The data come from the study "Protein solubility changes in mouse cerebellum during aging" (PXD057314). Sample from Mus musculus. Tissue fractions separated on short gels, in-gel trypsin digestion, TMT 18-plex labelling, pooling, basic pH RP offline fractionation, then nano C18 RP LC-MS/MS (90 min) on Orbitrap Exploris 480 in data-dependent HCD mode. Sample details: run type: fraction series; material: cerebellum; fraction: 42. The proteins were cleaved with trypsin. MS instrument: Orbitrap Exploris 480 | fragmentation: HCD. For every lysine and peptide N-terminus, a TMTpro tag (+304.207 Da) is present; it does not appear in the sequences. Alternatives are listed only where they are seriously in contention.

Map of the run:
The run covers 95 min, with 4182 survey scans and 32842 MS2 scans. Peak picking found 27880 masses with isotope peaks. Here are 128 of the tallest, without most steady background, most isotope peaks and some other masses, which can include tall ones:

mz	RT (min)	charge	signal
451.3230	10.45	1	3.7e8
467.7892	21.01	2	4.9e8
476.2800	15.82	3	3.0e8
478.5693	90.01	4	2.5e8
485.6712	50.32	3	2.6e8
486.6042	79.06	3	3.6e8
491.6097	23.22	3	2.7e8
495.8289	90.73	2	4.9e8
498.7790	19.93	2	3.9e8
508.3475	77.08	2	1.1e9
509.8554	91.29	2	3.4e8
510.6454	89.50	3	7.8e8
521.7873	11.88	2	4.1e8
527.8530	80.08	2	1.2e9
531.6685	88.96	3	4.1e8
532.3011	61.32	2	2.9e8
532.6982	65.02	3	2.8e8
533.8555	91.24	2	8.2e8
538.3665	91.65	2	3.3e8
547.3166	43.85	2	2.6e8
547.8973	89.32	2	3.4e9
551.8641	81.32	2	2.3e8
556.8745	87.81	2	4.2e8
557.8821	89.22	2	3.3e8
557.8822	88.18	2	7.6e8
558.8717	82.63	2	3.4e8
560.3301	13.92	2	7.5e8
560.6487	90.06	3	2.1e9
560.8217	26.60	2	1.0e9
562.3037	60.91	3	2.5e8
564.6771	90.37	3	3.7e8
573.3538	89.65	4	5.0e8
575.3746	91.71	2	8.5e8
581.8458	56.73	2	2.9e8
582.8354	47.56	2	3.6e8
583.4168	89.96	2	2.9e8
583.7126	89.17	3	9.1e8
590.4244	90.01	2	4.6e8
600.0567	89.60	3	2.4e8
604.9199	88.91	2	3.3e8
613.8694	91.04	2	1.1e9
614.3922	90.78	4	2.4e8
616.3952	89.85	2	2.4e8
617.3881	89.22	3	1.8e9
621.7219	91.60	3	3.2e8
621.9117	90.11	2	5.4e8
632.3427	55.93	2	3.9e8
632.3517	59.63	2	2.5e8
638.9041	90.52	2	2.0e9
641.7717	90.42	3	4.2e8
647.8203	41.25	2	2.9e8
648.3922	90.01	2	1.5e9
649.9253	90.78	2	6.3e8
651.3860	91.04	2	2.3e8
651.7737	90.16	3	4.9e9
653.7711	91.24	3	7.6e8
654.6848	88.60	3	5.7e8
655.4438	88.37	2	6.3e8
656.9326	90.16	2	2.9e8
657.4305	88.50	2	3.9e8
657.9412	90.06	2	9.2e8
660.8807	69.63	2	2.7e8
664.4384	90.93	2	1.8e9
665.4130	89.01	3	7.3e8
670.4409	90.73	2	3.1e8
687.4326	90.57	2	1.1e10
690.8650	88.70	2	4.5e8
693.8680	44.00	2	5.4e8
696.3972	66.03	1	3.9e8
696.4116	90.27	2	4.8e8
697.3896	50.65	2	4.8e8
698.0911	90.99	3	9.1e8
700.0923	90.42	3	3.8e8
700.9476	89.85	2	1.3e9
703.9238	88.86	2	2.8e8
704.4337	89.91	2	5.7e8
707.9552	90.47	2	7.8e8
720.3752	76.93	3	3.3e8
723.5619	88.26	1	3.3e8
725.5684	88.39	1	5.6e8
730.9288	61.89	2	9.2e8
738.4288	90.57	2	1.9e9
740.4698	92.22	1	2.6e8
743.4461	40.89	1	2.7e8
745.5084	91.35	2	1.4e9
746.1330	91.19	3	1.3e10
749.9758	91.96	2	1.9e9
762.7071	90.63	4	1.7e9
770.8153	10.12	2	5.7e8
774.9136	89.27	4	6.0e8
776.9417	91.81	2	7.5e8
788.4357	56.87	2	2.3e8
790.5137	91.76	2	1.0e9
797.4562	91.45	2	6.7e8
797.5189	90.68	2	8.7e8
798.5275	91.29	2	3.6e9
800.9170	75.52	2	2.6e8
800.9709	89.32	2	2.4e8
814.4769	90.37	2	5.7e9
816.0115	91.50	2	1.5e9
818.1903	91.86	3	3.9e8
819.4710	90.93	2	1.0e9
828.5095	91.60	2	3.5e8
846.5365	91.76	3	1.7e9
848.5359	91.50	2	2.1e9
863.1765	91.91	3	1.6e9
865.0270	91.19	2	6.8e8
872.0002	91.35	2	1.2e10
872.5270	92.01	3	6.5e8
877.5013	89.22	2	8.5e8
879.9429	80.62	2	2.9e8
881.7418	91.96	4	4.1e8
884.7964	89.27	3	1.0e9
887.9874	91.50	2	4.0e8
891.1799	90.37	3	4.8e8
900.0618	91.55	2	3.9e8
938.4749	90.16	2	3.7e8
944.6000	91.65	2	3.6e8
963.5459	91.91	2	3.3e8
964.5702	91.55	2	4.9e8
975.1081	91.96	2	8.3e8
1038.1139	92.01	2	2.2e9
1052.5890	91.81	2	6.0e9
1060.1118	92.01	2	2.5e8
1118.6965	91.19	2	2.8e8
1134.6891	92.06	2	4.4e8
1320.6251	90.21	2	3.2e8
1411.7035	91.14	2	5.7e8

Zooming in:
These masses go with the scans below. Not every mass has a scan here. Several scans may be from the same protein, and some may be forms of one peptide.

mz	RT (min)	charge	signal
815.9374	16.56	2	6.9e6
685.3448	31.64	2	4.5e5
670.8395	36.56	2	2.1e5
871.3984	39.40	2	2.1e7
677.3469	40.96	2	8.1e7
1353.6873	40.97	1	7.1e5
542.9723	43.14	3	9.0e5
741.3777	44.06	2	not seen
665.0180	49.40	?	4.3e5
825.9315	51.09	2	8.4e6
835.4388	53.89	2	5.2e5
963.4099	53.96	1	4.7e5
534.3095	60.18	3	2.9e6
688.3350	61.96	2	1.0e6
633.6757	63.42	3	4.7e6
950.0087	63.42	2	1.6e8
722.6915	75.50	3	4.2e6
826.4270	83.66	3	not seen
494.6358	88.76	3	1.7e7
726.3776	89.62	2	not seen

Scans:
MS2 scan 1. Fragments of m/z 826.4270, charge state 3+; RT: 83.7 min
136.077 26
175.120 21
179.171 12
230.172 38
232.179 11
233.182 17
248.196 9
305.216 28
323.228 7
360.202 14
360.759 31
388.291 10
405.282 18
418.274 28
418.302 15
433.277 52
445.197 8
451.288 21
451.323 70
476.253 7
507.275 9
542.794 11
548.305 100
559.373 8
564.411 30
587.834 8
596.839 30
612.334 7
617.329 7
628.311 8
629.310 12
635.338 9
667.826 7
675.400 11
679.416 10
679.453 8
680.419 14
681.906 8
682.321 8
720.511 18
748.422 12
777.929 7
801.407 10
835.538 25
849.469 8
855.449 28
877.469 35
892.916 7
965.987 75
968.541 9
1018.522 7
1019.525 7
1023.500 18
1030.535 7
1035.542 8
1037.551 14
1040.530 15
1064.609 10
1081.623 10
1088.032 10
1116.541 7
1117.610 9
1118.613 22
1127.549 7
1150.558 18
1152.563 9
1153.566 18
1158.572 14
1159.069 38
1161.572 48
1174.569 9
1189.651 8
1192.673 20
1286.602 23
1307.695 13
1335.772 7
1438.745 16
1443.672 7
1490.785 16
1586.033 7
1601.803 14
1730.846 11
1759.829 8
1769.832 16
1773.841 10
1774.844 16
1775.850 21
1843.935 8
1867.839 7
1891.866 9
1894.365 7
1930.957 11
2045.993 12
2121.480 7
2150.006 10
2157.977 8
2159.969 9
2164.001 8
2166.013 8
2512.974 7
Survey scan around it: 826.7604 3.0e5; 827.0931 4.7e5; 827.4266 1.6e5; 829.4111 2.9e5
ID: QNSLEYMDQNDDRLK
Conf.: 90%
From: Hepatic and glial cell adhesion molecule (Hepacam, Q640R3)
Peak labels: 136.08 (imm(Y)), 305.22 (whole tag), 360.76 (y3++), 405.28 (a1), 418.27 (y4++), 433.28 (b1), 451.32 (y1), 564.41 (y2), 587.83 (y7-H2O++), 596.84 (y7++), 617.33 (b3-NH3), 720.51 (y3), 801.41 (y10++), 835.54 (y4), 965.99 (y13++), 1064.61 (y6), 1153.57 (b7-NH3), 1192.67 (y7), 1307.70 (y8), 1438.75 (y9), 1601.80 (y10), 1730.85 (y11), 1843.94 (y12), 1930.96 (y13)

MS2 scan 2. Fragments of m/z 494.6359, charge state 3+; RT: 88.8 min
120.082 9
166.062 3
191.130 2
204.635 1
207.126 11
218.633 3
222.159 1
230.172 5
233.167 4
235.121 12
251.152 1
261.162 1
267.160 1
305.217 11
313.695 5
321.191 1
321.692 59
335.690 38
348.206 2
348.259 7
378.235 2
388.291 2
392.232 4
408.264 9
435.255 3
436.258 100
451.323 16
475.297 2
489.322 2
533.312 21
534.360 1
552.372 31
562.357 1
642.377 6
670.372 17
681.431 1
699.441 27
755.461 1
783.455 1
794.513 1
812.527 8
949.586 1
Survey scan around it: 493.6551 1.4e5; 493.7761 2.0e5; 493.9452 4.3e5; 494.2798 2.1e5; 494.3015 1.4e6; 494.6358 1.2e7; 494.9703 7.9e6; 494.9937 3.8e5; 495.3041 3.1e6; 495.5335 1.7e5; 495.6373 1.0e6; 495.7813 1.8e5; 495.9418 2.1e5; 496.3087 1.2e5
ID: MPHLFTK
Conf.: 99%
From: Proteasome adapter and scaffold protein ECM29 (Ecpas, Q6PDI5)
Peak labels: 120.08 (imm(F)), 207.13 (internal-PH-CO), 233.17 (internal-LF-CO), 235.12 (internal-PH), 251.15 (internal-HL), 261.16 (internal-LF), 305.22 (whole tag), 335.69 (b3++), 348.21 (internal-PHL), 392.23 (b4++), 408.26 (a1), 436.26 (b1), 451.32 (y1), 475.30 (y5++), 533.31 (b2), 534.36 (y2-H2O), 552.37 (y2), 642.38 (a3), 670.37 (b3), 681.43 (y3-H2O), 699.44 (y3), 755.46 (a4), 783.46 (b4), 794.51 (y4-H2O), 812.53 (y4), 949.59 (y5)

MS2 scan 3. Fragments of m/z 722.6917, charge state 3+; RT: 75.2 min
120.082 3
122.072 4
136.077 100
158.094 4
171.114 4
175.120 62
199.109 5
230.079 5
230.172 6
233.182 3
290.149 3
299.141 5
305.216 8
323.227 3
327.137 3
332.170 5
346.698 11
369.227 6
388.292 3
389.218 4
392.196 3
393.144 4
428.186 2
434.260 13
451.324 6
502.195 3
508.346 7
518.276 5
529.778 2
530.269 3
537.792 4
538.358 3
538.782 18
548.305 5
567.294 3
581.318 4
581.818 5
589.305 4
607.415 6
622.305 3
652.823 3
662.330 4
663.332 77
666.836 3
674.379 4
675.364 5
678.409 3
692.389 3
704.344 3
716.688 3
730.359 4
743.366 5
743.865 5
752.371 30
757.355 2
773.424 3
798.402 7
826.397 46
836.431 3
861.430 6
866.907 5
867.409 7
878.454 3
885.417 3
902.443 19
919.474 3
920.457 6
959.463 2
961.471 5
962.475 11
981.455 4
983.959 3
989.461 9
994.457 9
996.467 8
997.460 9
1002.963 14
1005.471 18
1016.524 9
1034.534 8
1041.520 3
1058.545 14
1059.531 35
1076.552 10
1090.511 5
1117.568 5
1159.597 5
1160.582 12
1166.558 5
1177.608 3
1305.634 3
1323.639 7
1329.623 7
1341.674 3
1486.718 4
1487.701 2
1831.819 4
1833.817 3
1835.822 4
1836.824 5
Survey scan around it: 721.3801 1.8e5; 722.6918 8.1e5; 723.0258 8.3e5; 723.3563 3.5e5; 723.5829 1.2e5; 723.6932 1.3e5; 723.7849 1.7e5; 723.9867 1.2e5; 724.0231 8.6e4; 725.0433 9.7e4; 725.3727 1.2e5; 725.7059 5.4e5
ID: ENDYYTPTGEFRVDR
Conf.: 99%
From: Dolichyl-diphosphooligosaccharide--protein glycosyltransferase subunit STT3A (Stt3a, P46978)
Peak labels: 120.08 (imm(F)), 136.08 (imm(Y)), 158.09 (y1-NH3), 171.11 (internal-TP-CO), 175.12 (y1), 199.11 (internal-TP), 230.08 (internal-ND), 290.15 (y2), 299.14 (internal-YY-CO), 305.22 (whole tag), 327.14 (internal-YY), 346.70 (y5++), 389.22 (y3), 393.14 (internal-NDY), 428.19 (internal-YYT), 434.26 (b1), 518.28 (internal-FRVD), 529.78 (y9-H2O++), 530.27 (y9-NH3++), 538.78 (y9++), 548.31 (b2), 589.31 (y10++), 662.33 (y11-NH3++), 663.33 (b3), 674.38 (y5-H2O), 675.36 (y5-NH3), 692.39 (y5), 716.69 (precursor-H2O+++), 743.37 (y12-H2O++), 743.87 (y12-NH3++), 752.37 (y12++), 798.40 (a4), 826.40 (b4), 861.43 (y7-NH3), 866.91 (y14++), 867.41 (y14++ 13C), 878.45 (y7), 961.47 (a5), 962.48 (y8-NH3), 989.46 (b5), 1058.55 (y9-H2O), 1059.53 (y9-NH3), 1076.55 (y9), 1090.51 (b6), 1159.60 (y10-H2O), 1160.58 (y10-NH3), 1177.61 (y10), 1323.64 (y11-NH3), 1486.72 (y12-NH3)

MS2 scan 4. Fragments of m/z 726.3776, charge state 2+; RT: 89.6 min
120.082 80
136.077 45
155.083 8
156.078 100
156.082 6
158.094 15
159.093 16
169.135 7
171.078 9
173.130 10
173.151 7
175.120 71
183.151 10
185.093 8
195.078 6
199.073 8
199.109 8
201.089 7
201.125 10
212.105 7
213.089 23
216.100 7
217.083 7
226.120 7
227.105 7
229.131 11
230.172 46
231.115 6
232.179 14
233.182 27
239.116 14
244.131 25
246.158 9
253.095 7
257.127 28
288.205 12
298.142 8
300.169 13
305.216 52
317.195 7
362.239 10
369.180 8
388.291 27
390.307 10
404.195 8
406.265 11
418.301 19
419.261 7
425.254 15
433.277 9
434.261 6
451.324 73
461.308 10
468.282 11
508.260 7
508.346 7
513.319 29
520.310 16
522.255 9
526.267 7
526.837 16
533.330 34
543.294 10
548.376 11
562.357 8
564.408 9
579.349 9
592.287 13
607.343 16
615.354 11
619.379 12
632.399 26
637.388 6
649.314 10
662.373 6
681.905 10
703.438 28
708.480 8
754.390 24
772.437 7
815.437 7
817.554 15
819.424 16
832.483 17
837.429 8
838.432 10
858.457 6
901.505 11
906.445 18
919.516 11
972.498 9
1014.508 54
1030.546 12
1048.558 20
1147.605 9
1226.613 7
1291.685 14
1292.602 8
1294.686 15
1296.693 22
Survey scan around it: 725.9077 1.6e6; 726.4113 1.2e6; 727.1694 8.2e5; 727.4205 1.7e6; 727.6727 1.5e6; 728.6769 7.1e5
ID: LDVAESEFTH
Conf.: 99%
From: Phosphatidylinositol 4-phosphate 5-kinase type-1 alpha (Pip5k1a, P70182)
Peak labels: 120.08 (imm(F)), 156.08 (y1), 239.12 (y2-H2O), 257.13 (y2), 305.22 (whole tag), 390.31 (a1), 404.20 (y3), 418.30 (b1), 533.33 (b2), 632.40 (b3), 703.44 (b4), 832.48 (b5), 901.51 (b6-H2O), 919.52 (b6), 1030.55 (b7-H2O), 1048.56 (b7)

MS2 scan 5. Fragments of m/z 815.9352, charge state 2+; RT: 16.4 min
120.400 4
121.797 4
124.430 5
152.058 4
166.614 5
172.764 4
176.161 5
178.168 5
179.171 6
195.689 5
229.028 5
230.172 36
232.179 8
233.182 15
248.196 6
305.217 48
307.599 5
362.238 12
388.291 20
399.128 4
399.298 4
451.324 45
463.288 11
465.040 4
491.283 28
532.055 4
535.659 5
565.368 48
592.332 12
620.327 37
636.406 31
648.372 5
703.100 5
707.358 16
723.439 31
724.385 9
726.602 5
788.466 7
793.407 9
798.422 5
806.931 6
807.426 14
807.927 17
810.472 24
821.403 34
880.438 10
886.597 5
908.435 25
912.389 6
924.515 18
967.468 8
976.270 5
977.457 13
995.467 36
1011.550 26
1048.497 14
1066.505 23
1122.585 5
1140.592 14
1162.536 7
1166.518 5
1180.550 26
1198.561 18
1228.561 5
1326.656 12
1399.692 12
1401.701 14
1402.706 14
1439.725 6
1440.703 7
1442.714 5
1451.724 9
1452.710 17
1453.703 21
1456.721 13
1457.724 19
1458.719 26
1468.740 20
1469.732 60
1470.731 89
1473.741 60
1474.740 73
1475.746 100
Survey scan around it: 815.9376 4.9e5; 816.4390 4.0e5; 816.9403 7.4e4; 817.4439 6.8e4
ID: GEESNSSANK
Conf.: 99%
From: Beta-soluble NSF attachment protein (Napb, P28663) (or a close relative)
Peak labels: 305.22 (whole tag), 362.24 (b1), 451.32 (y1), 463.29 (a2), 491.28 (b2), 565.37 (y2), 592.33 (a3), 620.33 (b3), 636.41 (y3), 707.36 (b4), 723.44 (y4), 793.41 (a5), 806.93 (precursor-H2O++), 807.43 (precursor-NH3++), 807.93 (precursor-NH3++ 13C), 810.47 (y5), 821.40 (b5), 880.44 (a6), 908.44 (b6), 924.52 (y6), 967.47 (a7), 977.46 (b7-H2O), 995.47 (b7), 1011.55 (y7), 1048.50 (b8-H2O), 1066.51 (b8), 1122.59 (y8-H2O), 1140.59 (y8), 1162.54 (b9-H2O), 1180.55 (b9)

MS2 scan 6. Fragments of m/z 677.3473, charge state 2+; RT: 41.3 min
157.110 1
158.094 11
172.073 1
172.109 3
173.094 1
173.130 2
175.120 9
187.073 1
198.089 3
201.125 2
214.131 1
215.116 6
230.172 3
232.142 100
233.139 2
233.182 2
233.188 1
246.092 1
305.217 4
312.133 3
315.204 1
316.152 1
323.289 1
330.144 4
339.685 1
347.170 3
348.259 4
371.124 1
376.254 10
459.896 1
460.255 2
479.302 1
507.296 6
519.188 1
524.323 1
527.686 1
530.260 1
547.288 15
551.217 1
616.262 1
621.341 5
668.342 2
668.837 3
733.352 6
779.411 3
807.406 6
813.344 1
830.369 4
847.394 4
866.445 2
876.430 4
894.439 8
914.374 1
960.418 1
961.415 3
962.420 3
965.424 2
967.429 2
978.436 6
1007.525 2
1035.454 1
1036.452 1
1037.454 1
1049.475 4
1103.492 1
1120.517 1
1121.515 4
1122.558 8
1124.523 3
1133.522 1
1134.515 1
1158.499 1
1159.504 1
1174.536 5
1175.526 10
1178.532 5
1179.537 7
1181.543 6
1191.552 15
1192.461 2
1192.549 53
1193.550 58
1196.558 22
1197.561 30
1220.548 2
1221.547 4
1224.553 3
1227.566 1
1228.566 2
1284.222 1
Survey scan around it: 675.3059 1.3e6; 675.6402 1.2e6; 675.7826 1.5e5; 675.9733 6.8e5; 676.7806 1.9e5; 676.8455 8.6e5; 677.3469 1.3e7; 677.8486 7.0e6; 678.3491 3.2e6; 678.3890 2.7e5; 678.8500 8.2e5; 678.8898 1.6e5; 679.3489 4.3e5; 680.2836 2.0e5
ID: AMNGESLDGR
Conf.: 99%
From: RNA-binding protein 3 (Rbm3, O89086)
Peak labels: 157.11 (y1-H2O), 158.09 (y1-NH3), 172.07 (internal-NG), 173.13 (internal-SL-CO), 175.12 (y1), 187.07 (internal-GE), 201.13 (internal-SL), 214.13 (y2-H2O), 215.12 (y2-NH3), 232.14 (y2), 246.09 (internal-MN), 305.22 (whole tag), 316.15 (internal-SLD), 330.14 (y3-NH3), 347.17 (y3), 348.26 (a1), 376.25 (b1), 460.26 (y4), 479.30 (a2), 507.30 (b2), 530.26 (y5-NH3), 547.29 (y5), 621.34 (b3), 668.34 (precursor-H2O++), 668.84 (precursor-NH3++), 733.35 (y7), 779.41 (a5), 807.41 (b5), 830.37 (y8-NH3), 847.39 (y8), 866.45 (a6), 876.43 (b6-H2O), 894.44 (b6), 961.42 (y9-NH3), 962.42 (y9-NH3 13C), 978.44 (y9), 1007.53 (b7), 1122.56 (b8)

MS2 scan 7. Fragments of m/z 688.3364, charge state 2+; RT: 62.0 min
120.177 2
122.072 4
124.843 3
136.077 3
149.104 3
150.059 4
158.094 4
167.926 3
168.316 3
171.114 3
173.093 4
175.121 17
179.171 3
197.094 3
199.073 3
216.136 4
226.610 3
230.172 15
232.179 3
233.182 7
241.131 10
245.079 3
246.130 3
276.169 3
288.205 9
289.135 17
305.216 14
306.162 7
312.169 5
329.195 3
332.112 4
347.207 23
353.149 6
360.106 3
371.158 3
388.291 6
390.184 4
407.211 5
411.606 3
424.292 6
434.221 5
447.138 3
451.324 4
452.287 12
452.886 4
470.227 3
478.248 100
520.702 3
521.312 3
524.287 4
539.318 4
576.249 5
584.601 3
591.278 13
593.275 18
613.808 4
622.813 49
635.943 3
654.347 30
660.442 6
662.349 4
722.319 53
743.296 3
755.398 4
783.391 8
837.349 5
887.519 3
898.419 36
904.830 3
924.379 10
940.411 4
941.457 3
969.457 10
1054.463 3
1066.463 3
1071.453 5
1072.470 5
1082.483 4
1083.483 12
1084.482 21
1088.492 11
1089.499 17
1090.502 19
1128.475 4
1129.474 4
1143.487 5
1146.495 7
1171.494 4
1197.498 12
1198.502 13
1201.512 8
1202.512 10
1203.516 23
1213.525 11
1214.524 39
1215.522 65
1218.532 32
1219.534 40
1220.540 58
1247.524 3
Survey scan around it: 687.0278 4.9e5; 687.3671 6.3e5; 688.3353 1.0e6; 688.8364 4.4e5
ID: FSDEDATRM
Conf.: 99%
From: non-specific serine/threonine protein kinase (Dclk1, H7BX36)
Peak labels: 150.06 (y1), 289.14 (y2-NH3), 305.22 (whole tag), 306.16 (y2), 329.20 (internal-ATR), 332.11 (internal-SDE), 353.15 (y6-NH3++), 360.11 (internal-DED), 390.18 (y3-NH3), 407.21 (y3), 424.29 (a1), 447.14 (internal-SDED), 452.29 (b1), 478.25 (y4), 521.31 (b2-H2O), 539.32 (b2), 576.25 (y5-NH3), 593.28 (y5), 613.81 (b8++), 654.35 (b3), 722.32 (y6), 755.40 (a4), 783.39 (b4), 837.35 (y7), 898.42 (b5), 924.38 (y8), 941.46 (a6), 969.46 (b6)

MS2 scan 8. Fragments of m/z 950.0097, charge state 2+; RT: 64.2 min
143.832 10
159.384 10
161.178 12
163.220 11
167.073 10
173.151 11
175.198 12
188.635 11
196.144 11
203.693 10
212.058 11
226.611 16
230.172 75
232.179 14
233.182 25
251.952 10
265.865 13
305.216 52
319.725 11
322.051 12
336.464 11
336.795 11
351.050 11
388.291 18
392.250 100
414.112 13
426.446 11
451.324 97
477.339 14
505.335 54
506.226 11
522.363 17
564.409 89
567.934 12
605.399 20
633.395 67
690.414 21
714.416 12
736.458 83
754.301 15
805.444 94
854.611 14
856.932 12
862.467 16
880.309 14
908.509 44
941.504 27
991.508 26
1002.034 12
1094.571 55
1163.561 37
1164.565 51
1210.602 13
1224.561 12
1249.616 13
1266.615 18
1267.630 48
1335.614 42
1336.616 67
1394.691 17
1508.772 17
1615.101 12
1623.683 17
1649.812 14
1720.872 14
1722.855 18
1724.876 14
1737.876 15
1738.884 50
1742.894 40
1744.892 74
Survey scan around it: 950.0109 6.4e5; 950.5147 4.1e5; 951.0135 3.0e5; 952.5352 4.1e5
ID: SIQGDGEGDGDLK
Conf.: 99%
From: Beta-soluble NSF attachment protein (Napb, P28663)
Peak labels: 305.22 (whole tag), 392.25 (b1), 451.32 (y1), 477.34 (a2), 505.34 (b2), 564.41 (y2), 605.40 (a3), 633.40 (b3), 690.41 (b4), 736.46 (y4), 805.44 (b5), 862.47 (b6), 908.51 (y6), 941.50 (precursor-NH3++), 991.51 (b7), 1094.57 (y8), 1163.56 (b9), 1164.57 (b9 13C), 1266.62 (y10), 1335.61 (b11), 1336.62 (b11 13C), 1394.69 (y11)

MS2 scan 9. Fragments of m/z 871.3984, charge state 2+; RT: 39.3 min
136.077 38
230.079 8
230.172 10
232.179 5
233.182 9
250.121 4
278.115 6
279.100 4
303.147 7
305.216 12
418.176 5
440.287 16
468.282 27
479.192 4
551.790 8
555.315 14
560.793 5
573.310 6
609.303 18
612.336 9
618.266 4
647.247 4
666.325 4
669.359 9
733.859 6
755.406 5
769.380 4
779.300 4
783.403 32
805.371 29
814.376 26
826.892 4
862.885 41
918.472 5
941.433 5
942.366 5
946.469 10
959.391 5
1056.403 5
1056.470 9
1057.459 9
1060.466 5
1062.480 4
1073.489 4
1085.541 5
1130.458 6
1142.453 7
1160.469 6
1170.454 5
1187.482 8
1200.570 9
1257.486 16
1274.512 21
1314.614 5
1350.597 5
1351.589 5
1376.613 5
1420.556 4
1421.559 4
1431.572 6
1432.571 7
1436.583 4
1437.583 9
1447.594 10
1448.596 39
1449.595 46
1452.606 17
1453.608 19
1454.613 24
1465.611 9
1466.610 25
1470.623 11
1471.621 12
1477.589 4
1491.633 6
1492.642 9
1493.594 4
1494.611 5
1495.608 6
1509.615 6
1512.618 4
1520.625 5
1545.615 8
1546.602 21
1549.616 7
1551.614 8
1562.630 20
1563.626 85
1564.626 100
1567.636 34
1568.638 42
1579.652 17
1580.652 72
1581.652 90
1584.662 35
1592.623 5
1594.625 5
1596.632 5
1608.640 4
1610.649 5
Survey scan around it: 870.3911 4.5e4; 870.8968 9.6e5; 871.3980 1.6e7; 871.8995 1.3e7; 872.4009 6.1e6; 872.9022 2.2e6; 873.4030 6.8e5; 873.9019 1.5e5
ID: YSGGNYRDNYDN
Conf.: 99%
From: RNA-binding protein 3 (Rbm3, O89086)
Peak labels: 136.08 (imm(Y)), 230.08 (y2-H2O), 305.22 (whole tag), 440.29 (a1), 468.28 (b1), 551.79 (b7++), 555.32 (b2), 609.30 (b8++), 612.34 (b3), 666.33 (b9++), 669.36 (b4), 755.41 (a5), 779.30 (y6-NH3), 783.40 (b5), 805.37 (b11++), 862.89 (precursor-NH3++), 918.47 (a6), 942.37 (y7-NH3), 946.47 (b6), 959.39 (y7), 1056.40 (y8-NH3), 1085.54 (b7-NH3), 1130.46 (y9), 1170.45 (y10-NH3), 1187.48 (y10), 1200.57 (b8-NH3), 1257.49 (y11-NH3), 1274.51 (y11), 1314.61 (b9-NH3)

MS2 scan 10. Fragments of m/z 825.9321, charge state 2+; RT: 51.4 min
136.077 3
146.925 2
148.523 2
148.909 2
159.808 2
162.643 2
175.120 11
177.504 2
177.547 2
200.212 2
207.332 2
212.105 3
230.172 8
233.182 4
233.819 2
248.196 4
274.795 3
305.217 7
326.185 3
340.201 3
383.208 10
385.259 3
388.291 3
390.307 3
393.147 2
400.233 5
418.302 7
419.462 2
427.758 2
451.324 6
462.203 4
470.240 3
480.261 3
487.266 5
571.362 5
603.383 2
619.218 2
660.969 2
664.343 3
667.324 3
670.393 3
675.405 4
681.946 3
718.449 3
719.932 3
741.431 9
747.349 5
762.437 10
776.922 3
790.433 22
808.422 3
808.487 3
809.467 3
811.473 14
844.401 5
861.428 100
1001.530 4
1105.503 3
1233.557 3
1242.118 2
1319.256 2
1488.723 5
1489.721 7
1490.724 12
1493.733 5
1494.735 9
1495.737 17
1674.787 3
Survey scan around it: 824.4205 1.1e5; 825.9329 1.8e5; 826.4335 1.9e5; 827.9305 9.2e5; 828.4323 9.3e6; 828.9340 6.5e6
ID: LQEDPNYSPQR
Conf.: 99%
From: Large proline-rich protein BAG6 (Bag6, Q9Z1R2)
Peak labels: 136.08 (imm(Y)), 175.12 (y1), 212.11 (internal-PN), 305.22 (whole tag), 383.21 (y3-NH3), 390.31 (a1), 400.23 (y3), 418.30 (b1), 462.20 (internal-PNYS), 470.24 (y4-NH3), 487.27 (y4), 675.41 (b3), 747.35 (y6-NH3), 762.44 (a4), 790.43 (b4), 844.40 (y7-NH3), 861.43 (y7), 1001.53 (b6), 1105.50 (y9), 1233.56 (y10)

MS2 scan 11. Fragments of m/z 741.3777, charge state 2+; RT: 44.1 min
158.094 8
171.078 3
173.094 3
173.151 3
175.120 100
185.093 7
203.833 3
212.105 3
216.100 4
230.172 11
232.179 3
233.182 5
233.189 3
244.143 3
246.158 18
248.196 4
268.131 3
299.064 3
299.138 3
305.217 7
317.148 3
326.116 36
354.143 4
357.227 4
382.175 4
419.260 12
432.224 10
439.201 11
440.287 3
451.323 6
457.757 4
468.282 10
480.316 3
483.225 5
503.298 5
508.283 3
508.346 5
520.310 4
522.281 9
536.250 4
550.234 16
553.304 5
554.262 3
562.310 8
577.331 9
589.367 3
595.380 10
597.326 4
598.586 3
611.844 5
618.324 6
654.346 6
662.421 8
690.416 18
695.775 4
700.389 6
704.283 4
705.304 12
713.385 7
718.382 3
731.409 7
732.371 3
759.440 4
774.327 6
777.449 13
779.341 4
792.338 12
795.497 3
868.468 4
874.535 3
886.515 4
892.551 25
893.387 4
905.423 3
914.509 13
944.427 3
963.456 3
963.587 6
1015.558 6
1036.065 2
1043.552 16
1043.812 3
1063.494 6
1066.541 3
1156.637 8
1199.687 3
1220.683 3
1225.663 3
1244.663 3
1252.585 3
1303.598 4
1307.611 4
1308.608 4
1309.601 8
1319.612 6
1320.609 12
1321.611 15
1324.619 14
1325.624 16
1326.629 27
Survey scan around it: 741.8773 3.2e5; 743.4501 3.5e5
ID: NGLNSMEGEAR
Conf.: 98%
From: BTB/POZ domain-containing protein KCTD3 (Kctd3, Q8BFX3)
Peak labels: 158.09 (y1-NH3), 175.12 (y1), 246.16 (y2), 305.22 (whole tag), 419.26 (b1), 432.22 (y4), 589.37 (b3), 732.37 (precursor-H2O++), 779.34 (y7), 893.39 (y8), 1063.49 (y10)

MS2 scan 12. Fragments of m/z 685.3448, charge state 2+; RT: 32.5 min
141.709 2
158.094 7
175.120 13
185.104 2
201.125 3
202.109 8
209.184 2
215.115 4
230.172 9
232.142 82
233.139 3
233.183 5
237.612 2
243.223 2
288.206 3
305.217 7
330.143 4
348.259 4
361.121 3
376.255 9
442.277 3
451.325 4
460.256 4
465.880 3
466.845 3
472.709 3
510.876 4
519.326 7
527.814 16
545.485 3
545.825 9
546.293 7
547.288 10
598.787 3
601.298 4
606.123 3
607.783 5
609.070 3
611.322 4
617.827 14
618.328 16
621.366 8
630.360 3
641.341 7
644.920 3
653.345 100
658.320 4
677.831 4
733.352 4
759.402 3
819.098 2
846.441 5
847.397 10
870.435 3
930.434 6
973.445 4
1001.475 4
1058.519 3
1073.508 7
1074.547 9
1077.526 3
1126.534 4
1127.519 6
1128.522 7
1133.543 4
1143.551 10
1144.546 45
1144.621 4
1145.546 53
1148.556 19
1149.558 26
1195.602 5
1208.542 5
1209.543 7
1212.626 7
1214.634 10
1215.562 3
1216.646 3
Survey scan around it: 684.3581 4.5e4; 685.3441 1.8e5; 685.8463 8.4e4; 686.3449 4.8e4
Compared with scan 6, the neutral mass is about 15.99 Da heavier. Recurring here: that scan's b1, y1, y2, y4, y5, y7 and y8.
ID: AM[+15.9949]NGESLDGR
Conf.: 99%
From: RNA-binding protein 3 (Rbm3, O89086)
Peak labels: 158.09 (y1-NH3), 175.12 (y1), 215.12 (y2-NH3), 232.14 (y2), 305.22 (whole tag), 330.14 (y3-NH3), 348.26 (a1), 376.26 (b1), 460.26 (y4), 547.29 (y5), 630.36 (b4-CH4SO), 653.35 (precursor-CH4SO++), 658.32 (y6-H2O), 733.35 (y7), 759.40 (b5-CH4SO), 846.44 (b6-CH4SO), 847.40 (y8), 930.43 (y9-CH4SO), 1074.55 (b8-CH4SO)

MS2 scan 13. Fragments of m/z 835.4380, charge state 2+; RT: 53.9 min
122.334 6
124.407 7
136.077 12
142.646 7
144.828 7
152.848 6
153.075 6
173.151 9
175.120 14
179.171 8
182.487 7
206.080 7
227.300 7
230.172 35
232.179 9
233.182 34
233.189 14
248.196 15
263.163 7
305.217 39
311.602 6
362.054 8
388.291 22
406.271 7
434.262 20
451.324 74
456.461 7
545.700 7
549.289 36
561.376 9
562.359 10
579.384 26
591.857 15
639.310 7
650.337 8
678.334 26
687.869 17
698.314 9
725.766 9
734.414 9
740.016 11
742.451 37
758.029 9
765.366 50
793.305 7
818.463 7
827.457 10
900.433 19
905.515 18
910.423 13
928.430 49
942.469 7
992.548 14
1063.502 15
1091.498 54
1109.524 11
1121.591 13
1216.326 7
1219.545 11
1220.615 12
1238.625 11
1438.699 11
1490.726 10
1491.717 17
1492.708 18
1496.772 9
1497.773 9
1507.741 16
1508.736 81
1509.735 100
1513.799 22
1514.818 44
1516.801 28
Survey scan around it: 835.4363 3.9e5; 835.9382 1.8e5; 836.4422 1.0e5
ID: EDESYYQK
Conf.: 99%
From: Nostrin (Nostrin, Q6WKZ7)
Peak labels: 136.08 (imm(Y)), 305.22 (whole tag), 406.27 (a1), 434.26 (b1), 451.32 (y1), 549.29 (b2), 561.38 (y2-H2O), 562.36 (y2-NH3), 579.38 (y2), 650.34 (a3), 678.33 (b3), 742.45 (y3), 765.37 (b4), 900.43 (a5), 905.52 (y4), 910.42 (b5-H2O), 928.43 (b5), 992.55 (y5), 1063.50 (a6), 1091.50 (b6), 1121.59 (y6), 1219.55 (b7)

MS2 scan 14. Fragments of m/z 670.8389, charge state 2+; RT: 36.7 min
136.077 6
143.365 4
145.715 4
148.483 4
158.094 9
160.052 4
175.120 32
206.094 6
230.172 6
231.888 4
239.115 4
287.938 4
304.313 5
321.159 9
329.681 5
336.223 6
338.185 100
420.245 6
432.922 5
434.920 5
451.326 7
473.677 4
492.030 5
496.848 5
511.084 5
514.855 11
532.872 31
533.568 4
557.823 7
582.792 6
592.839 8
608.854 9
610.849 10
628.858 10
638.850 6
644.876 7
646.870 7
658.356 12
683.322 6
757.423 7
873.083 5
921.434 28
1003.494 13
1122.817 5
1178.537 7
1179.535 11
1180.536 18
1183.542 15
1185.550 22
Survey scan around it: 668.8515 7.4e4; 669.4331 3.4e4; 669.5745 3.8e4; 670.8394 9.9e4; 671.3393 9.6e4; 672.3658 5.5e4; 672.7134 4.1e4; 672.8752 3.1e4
ID: DTHVMDYR
Conf.: 99%
From: Proteasome activator complex subunit 2 (Psme2, P97372)
Peak labels: 136.08 (imm(Y)), 158.09 (y1-NH3), 175.12 (y1), 239.12 (internal-TH), 321.16 (y2-NH3), 338.19 (y2), 420.25 (b1), 658.36 (b3), 683.32 (y5), 757.42 (b4), 921.43 (y7), 1003.49 (b6)

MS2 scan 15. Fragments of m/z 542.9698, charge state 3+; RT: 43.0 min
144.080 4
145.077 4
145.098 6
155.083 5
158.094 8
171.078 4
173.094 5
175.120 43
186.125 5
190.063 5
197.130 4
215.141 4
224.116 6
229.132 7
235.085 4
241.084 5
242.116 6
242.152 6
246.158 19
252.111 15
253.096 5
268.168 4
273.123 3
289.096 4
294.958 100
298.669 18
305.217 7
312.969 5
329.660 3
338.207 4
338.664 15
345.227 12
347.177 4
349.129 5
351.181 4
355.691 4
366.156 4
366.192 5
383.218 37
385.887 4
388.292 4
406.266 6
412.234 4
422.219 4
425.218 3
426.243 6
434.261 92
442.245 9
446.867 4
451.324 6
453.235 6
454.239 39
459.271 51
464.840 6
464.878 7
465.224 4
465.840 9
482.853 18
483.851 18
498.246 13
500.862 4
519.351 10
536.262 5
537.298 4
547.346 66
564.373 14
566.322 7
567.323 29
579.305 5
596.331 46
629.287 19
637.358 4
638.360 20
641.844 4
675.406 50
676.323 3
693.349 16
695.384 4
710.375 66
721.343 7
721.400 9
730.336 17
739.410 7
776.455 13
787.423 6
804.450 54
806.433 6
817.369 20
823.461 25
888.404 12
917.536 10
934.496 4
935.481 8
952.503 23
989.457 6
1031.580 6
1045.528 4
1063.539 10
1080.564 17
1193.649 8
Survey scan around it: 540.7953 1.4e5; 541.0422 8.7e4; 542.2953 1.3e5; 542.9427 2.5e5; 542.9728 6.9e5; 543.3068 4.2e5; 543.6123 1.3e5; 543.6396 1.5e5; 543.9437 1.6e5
ID: EIQEINHNVAR
Conf.: 90%
From: Tektin-1 (Tekt1, Q9DAJ2)
Peak labels: 158.09 (y1-NH3), 175.12 (y1), 224.12 (internal-NH-CO), 229.13 (y2-NH3), 242.15 (internal-IQ), 246.16 (y2), 252.11 (internal-NH), 298.67 (y5++), 305.22 (whole tag), 345.23 (y3), 347.18 (y6-NH3++), 351.18 (internal-HNV), 355.69 (y6++), 366.16 (internal-NHN), 406.27 (a1), 412.23 (y7++), 422.22 (internal-HNVA), 434.26 (b1), 442.25 (y4-NH3), 459.27 (y4), 465.22 (internal-NHNV), 519.35 (a2), 537.30 (precursor-NH3+++), 547.35 (b2), 579.31 (y5-NH3), 596.33 (y5), 641.84 (b8++), 675.41 (b3), 693.35 (y6-NH3), 710.38 (y6), 776.46 (a4), 787.42 (b4-NH3), 804.45 (b4), 806.43 (y7-NH3), 823.46 (y7), 917.54 (b5), 934.50 (y8-H2O), 935.48 (y8-NH3), 952.50 (y8), 1031.58 (b6), 1063.54 (y9-NH3), 1080.56 (y9), 1193.65 (y10)

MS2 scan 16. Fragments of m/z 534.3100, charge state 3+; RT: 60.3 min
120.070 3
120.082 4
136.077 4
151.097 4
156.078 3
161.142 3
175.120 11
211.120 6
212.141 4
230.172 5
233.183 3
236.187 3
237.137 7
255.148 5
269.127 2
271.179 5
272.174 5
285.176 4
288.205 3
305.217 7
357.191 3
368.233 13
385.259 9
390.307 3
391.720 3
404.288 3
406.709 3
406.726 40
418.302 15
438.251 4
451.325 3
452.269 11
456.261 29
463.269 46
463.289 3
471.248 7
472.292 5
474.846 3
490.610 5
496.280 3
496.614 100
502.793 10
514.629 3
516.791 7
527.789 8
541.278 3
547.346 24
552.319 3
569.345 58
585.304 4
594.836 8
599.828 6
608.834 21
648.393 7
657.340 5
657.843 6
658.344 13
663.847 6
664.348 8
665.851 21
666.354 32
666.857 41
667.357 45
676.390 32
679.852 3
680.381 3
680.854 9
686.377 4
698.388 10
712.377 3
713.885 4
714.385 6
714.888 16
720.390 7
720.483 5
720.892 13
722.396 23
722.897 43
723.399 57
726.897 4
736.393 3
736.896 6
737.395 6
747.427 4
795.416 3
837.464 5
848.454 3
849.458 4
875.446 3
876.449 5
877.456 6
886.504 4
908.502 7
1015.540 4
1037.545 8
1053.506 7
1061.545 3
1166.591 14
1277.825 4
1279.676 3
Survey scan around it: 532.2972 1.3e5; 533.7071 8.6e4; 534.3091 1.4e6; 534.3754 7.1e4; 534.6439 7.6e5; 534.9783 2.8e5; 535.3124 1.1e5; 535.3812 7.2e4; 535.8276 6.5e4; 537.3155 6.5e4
ID: LEEAREPSPRL
Conf.: 99%
From: Intermembrane lipid transfer protein VPS13A (Vps13a, Q5H8C4)
Peak labels: 271.18 (y2-NH3), 285.18 (y5++), 288.21 (y2), 305.22 (whole tag), 357.19 (internal-EAR), 368.23 (y3-NH3), 385.26 (y3), 390.31 (a1), 418.30 (b1), 438.25 (internal-PSPR), 452.27 (b5++), 463.27 (y8++), 472.29 (y4), 516.79 (b6++), 527.79 (y9++), 547.35 (b2), 552.32 (y5-NH3), 569.35 (y5), 599.83 (b8-H2O++), 608.83 (b8++), 648.39 (a3), 676.39 (b3), 680.38 (y6-H2O), 698.39 (y6), 726.90 (b10-NH3++), 747.43 (b4), 837.46 (y7-NH3), 886.50 (b5-NH3), 908.50 (y8-NH3), 1015.54 (b6-NH3), 1037.55 (y9-NH3), 1166.59 (y10-NH3)

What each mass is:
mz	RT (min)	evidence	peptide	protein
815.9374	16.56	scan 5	GEESNSSANK	Napb (or a close relative)
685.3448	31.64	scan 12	AM[+15.9949]NGESLDGR	Rbm3
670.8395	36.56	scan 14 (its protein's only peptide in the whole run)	DTHVMDYR	Psme2 (rests on one peptide)
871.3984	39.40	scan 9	YSGGNYRDNYDN	Rbm3
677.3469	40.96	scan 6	AMNGESLDGR	Rbm3
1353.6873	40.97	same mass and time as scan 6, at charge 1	AMNGESLDGR	Rbm3
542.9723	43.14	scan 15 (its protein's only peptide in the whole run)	EIQEINHNVAR	Tekt1 (rests on one peptide)
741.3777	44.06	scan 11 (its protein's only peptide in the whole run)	NGLNSMEGEAR	Kctd3 (rests on one peptide)
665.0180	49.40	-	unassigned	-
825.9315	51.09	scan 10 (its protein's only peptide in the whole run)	LQEDPNYSPQR	Bag6 (rests on one peptide)
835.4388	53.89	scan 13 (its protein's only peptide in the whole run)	EDESYYQK	Nostrin (rests on one peptide)
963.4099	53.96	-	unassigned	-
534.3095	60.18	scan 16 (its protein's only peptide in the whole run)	LEEAREPSPRL	Vps13a (rests on one peptide)
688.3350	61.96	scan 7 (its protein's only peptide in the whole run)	FSDEDATRM	Dclk1 (rests on one peptide)
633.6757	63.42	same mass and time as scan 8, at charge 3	SIQGDGEGDGDLK	Napb
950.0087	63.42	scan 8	SIQGDGEGDGDLK	Napb
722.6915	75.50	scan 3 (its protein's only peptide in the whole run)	ENDYYTPTGEFRVDR	Stt3a (rests on one peptide)
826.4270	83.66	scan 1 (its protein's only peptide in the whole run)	QNSLEYMDQNDDRLK	Hepacam (rests on one peptide)
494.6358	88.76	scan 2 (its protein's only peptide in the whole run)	MPHLFTK	Ecpas (rests on one peptide)
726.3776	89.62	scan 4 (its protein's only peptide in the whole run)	LDVAESEFTH	Pip5k1a (rests on one peptide)

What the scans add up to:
- Scans 5 and 8: 2 peptides of Beta-soluble NSF attachment protein (Napb, P28663). These scans cover residues 154-163 and 286-298 of its 298 residues. 1 of the peptides could also come from a close relative.
- Scans 6, 9 and 12: 2 peptides of RNA-binding protein 3 (Rbm3, O89086). These scans cover residues 66-75 and 142-153 of its 153 residues.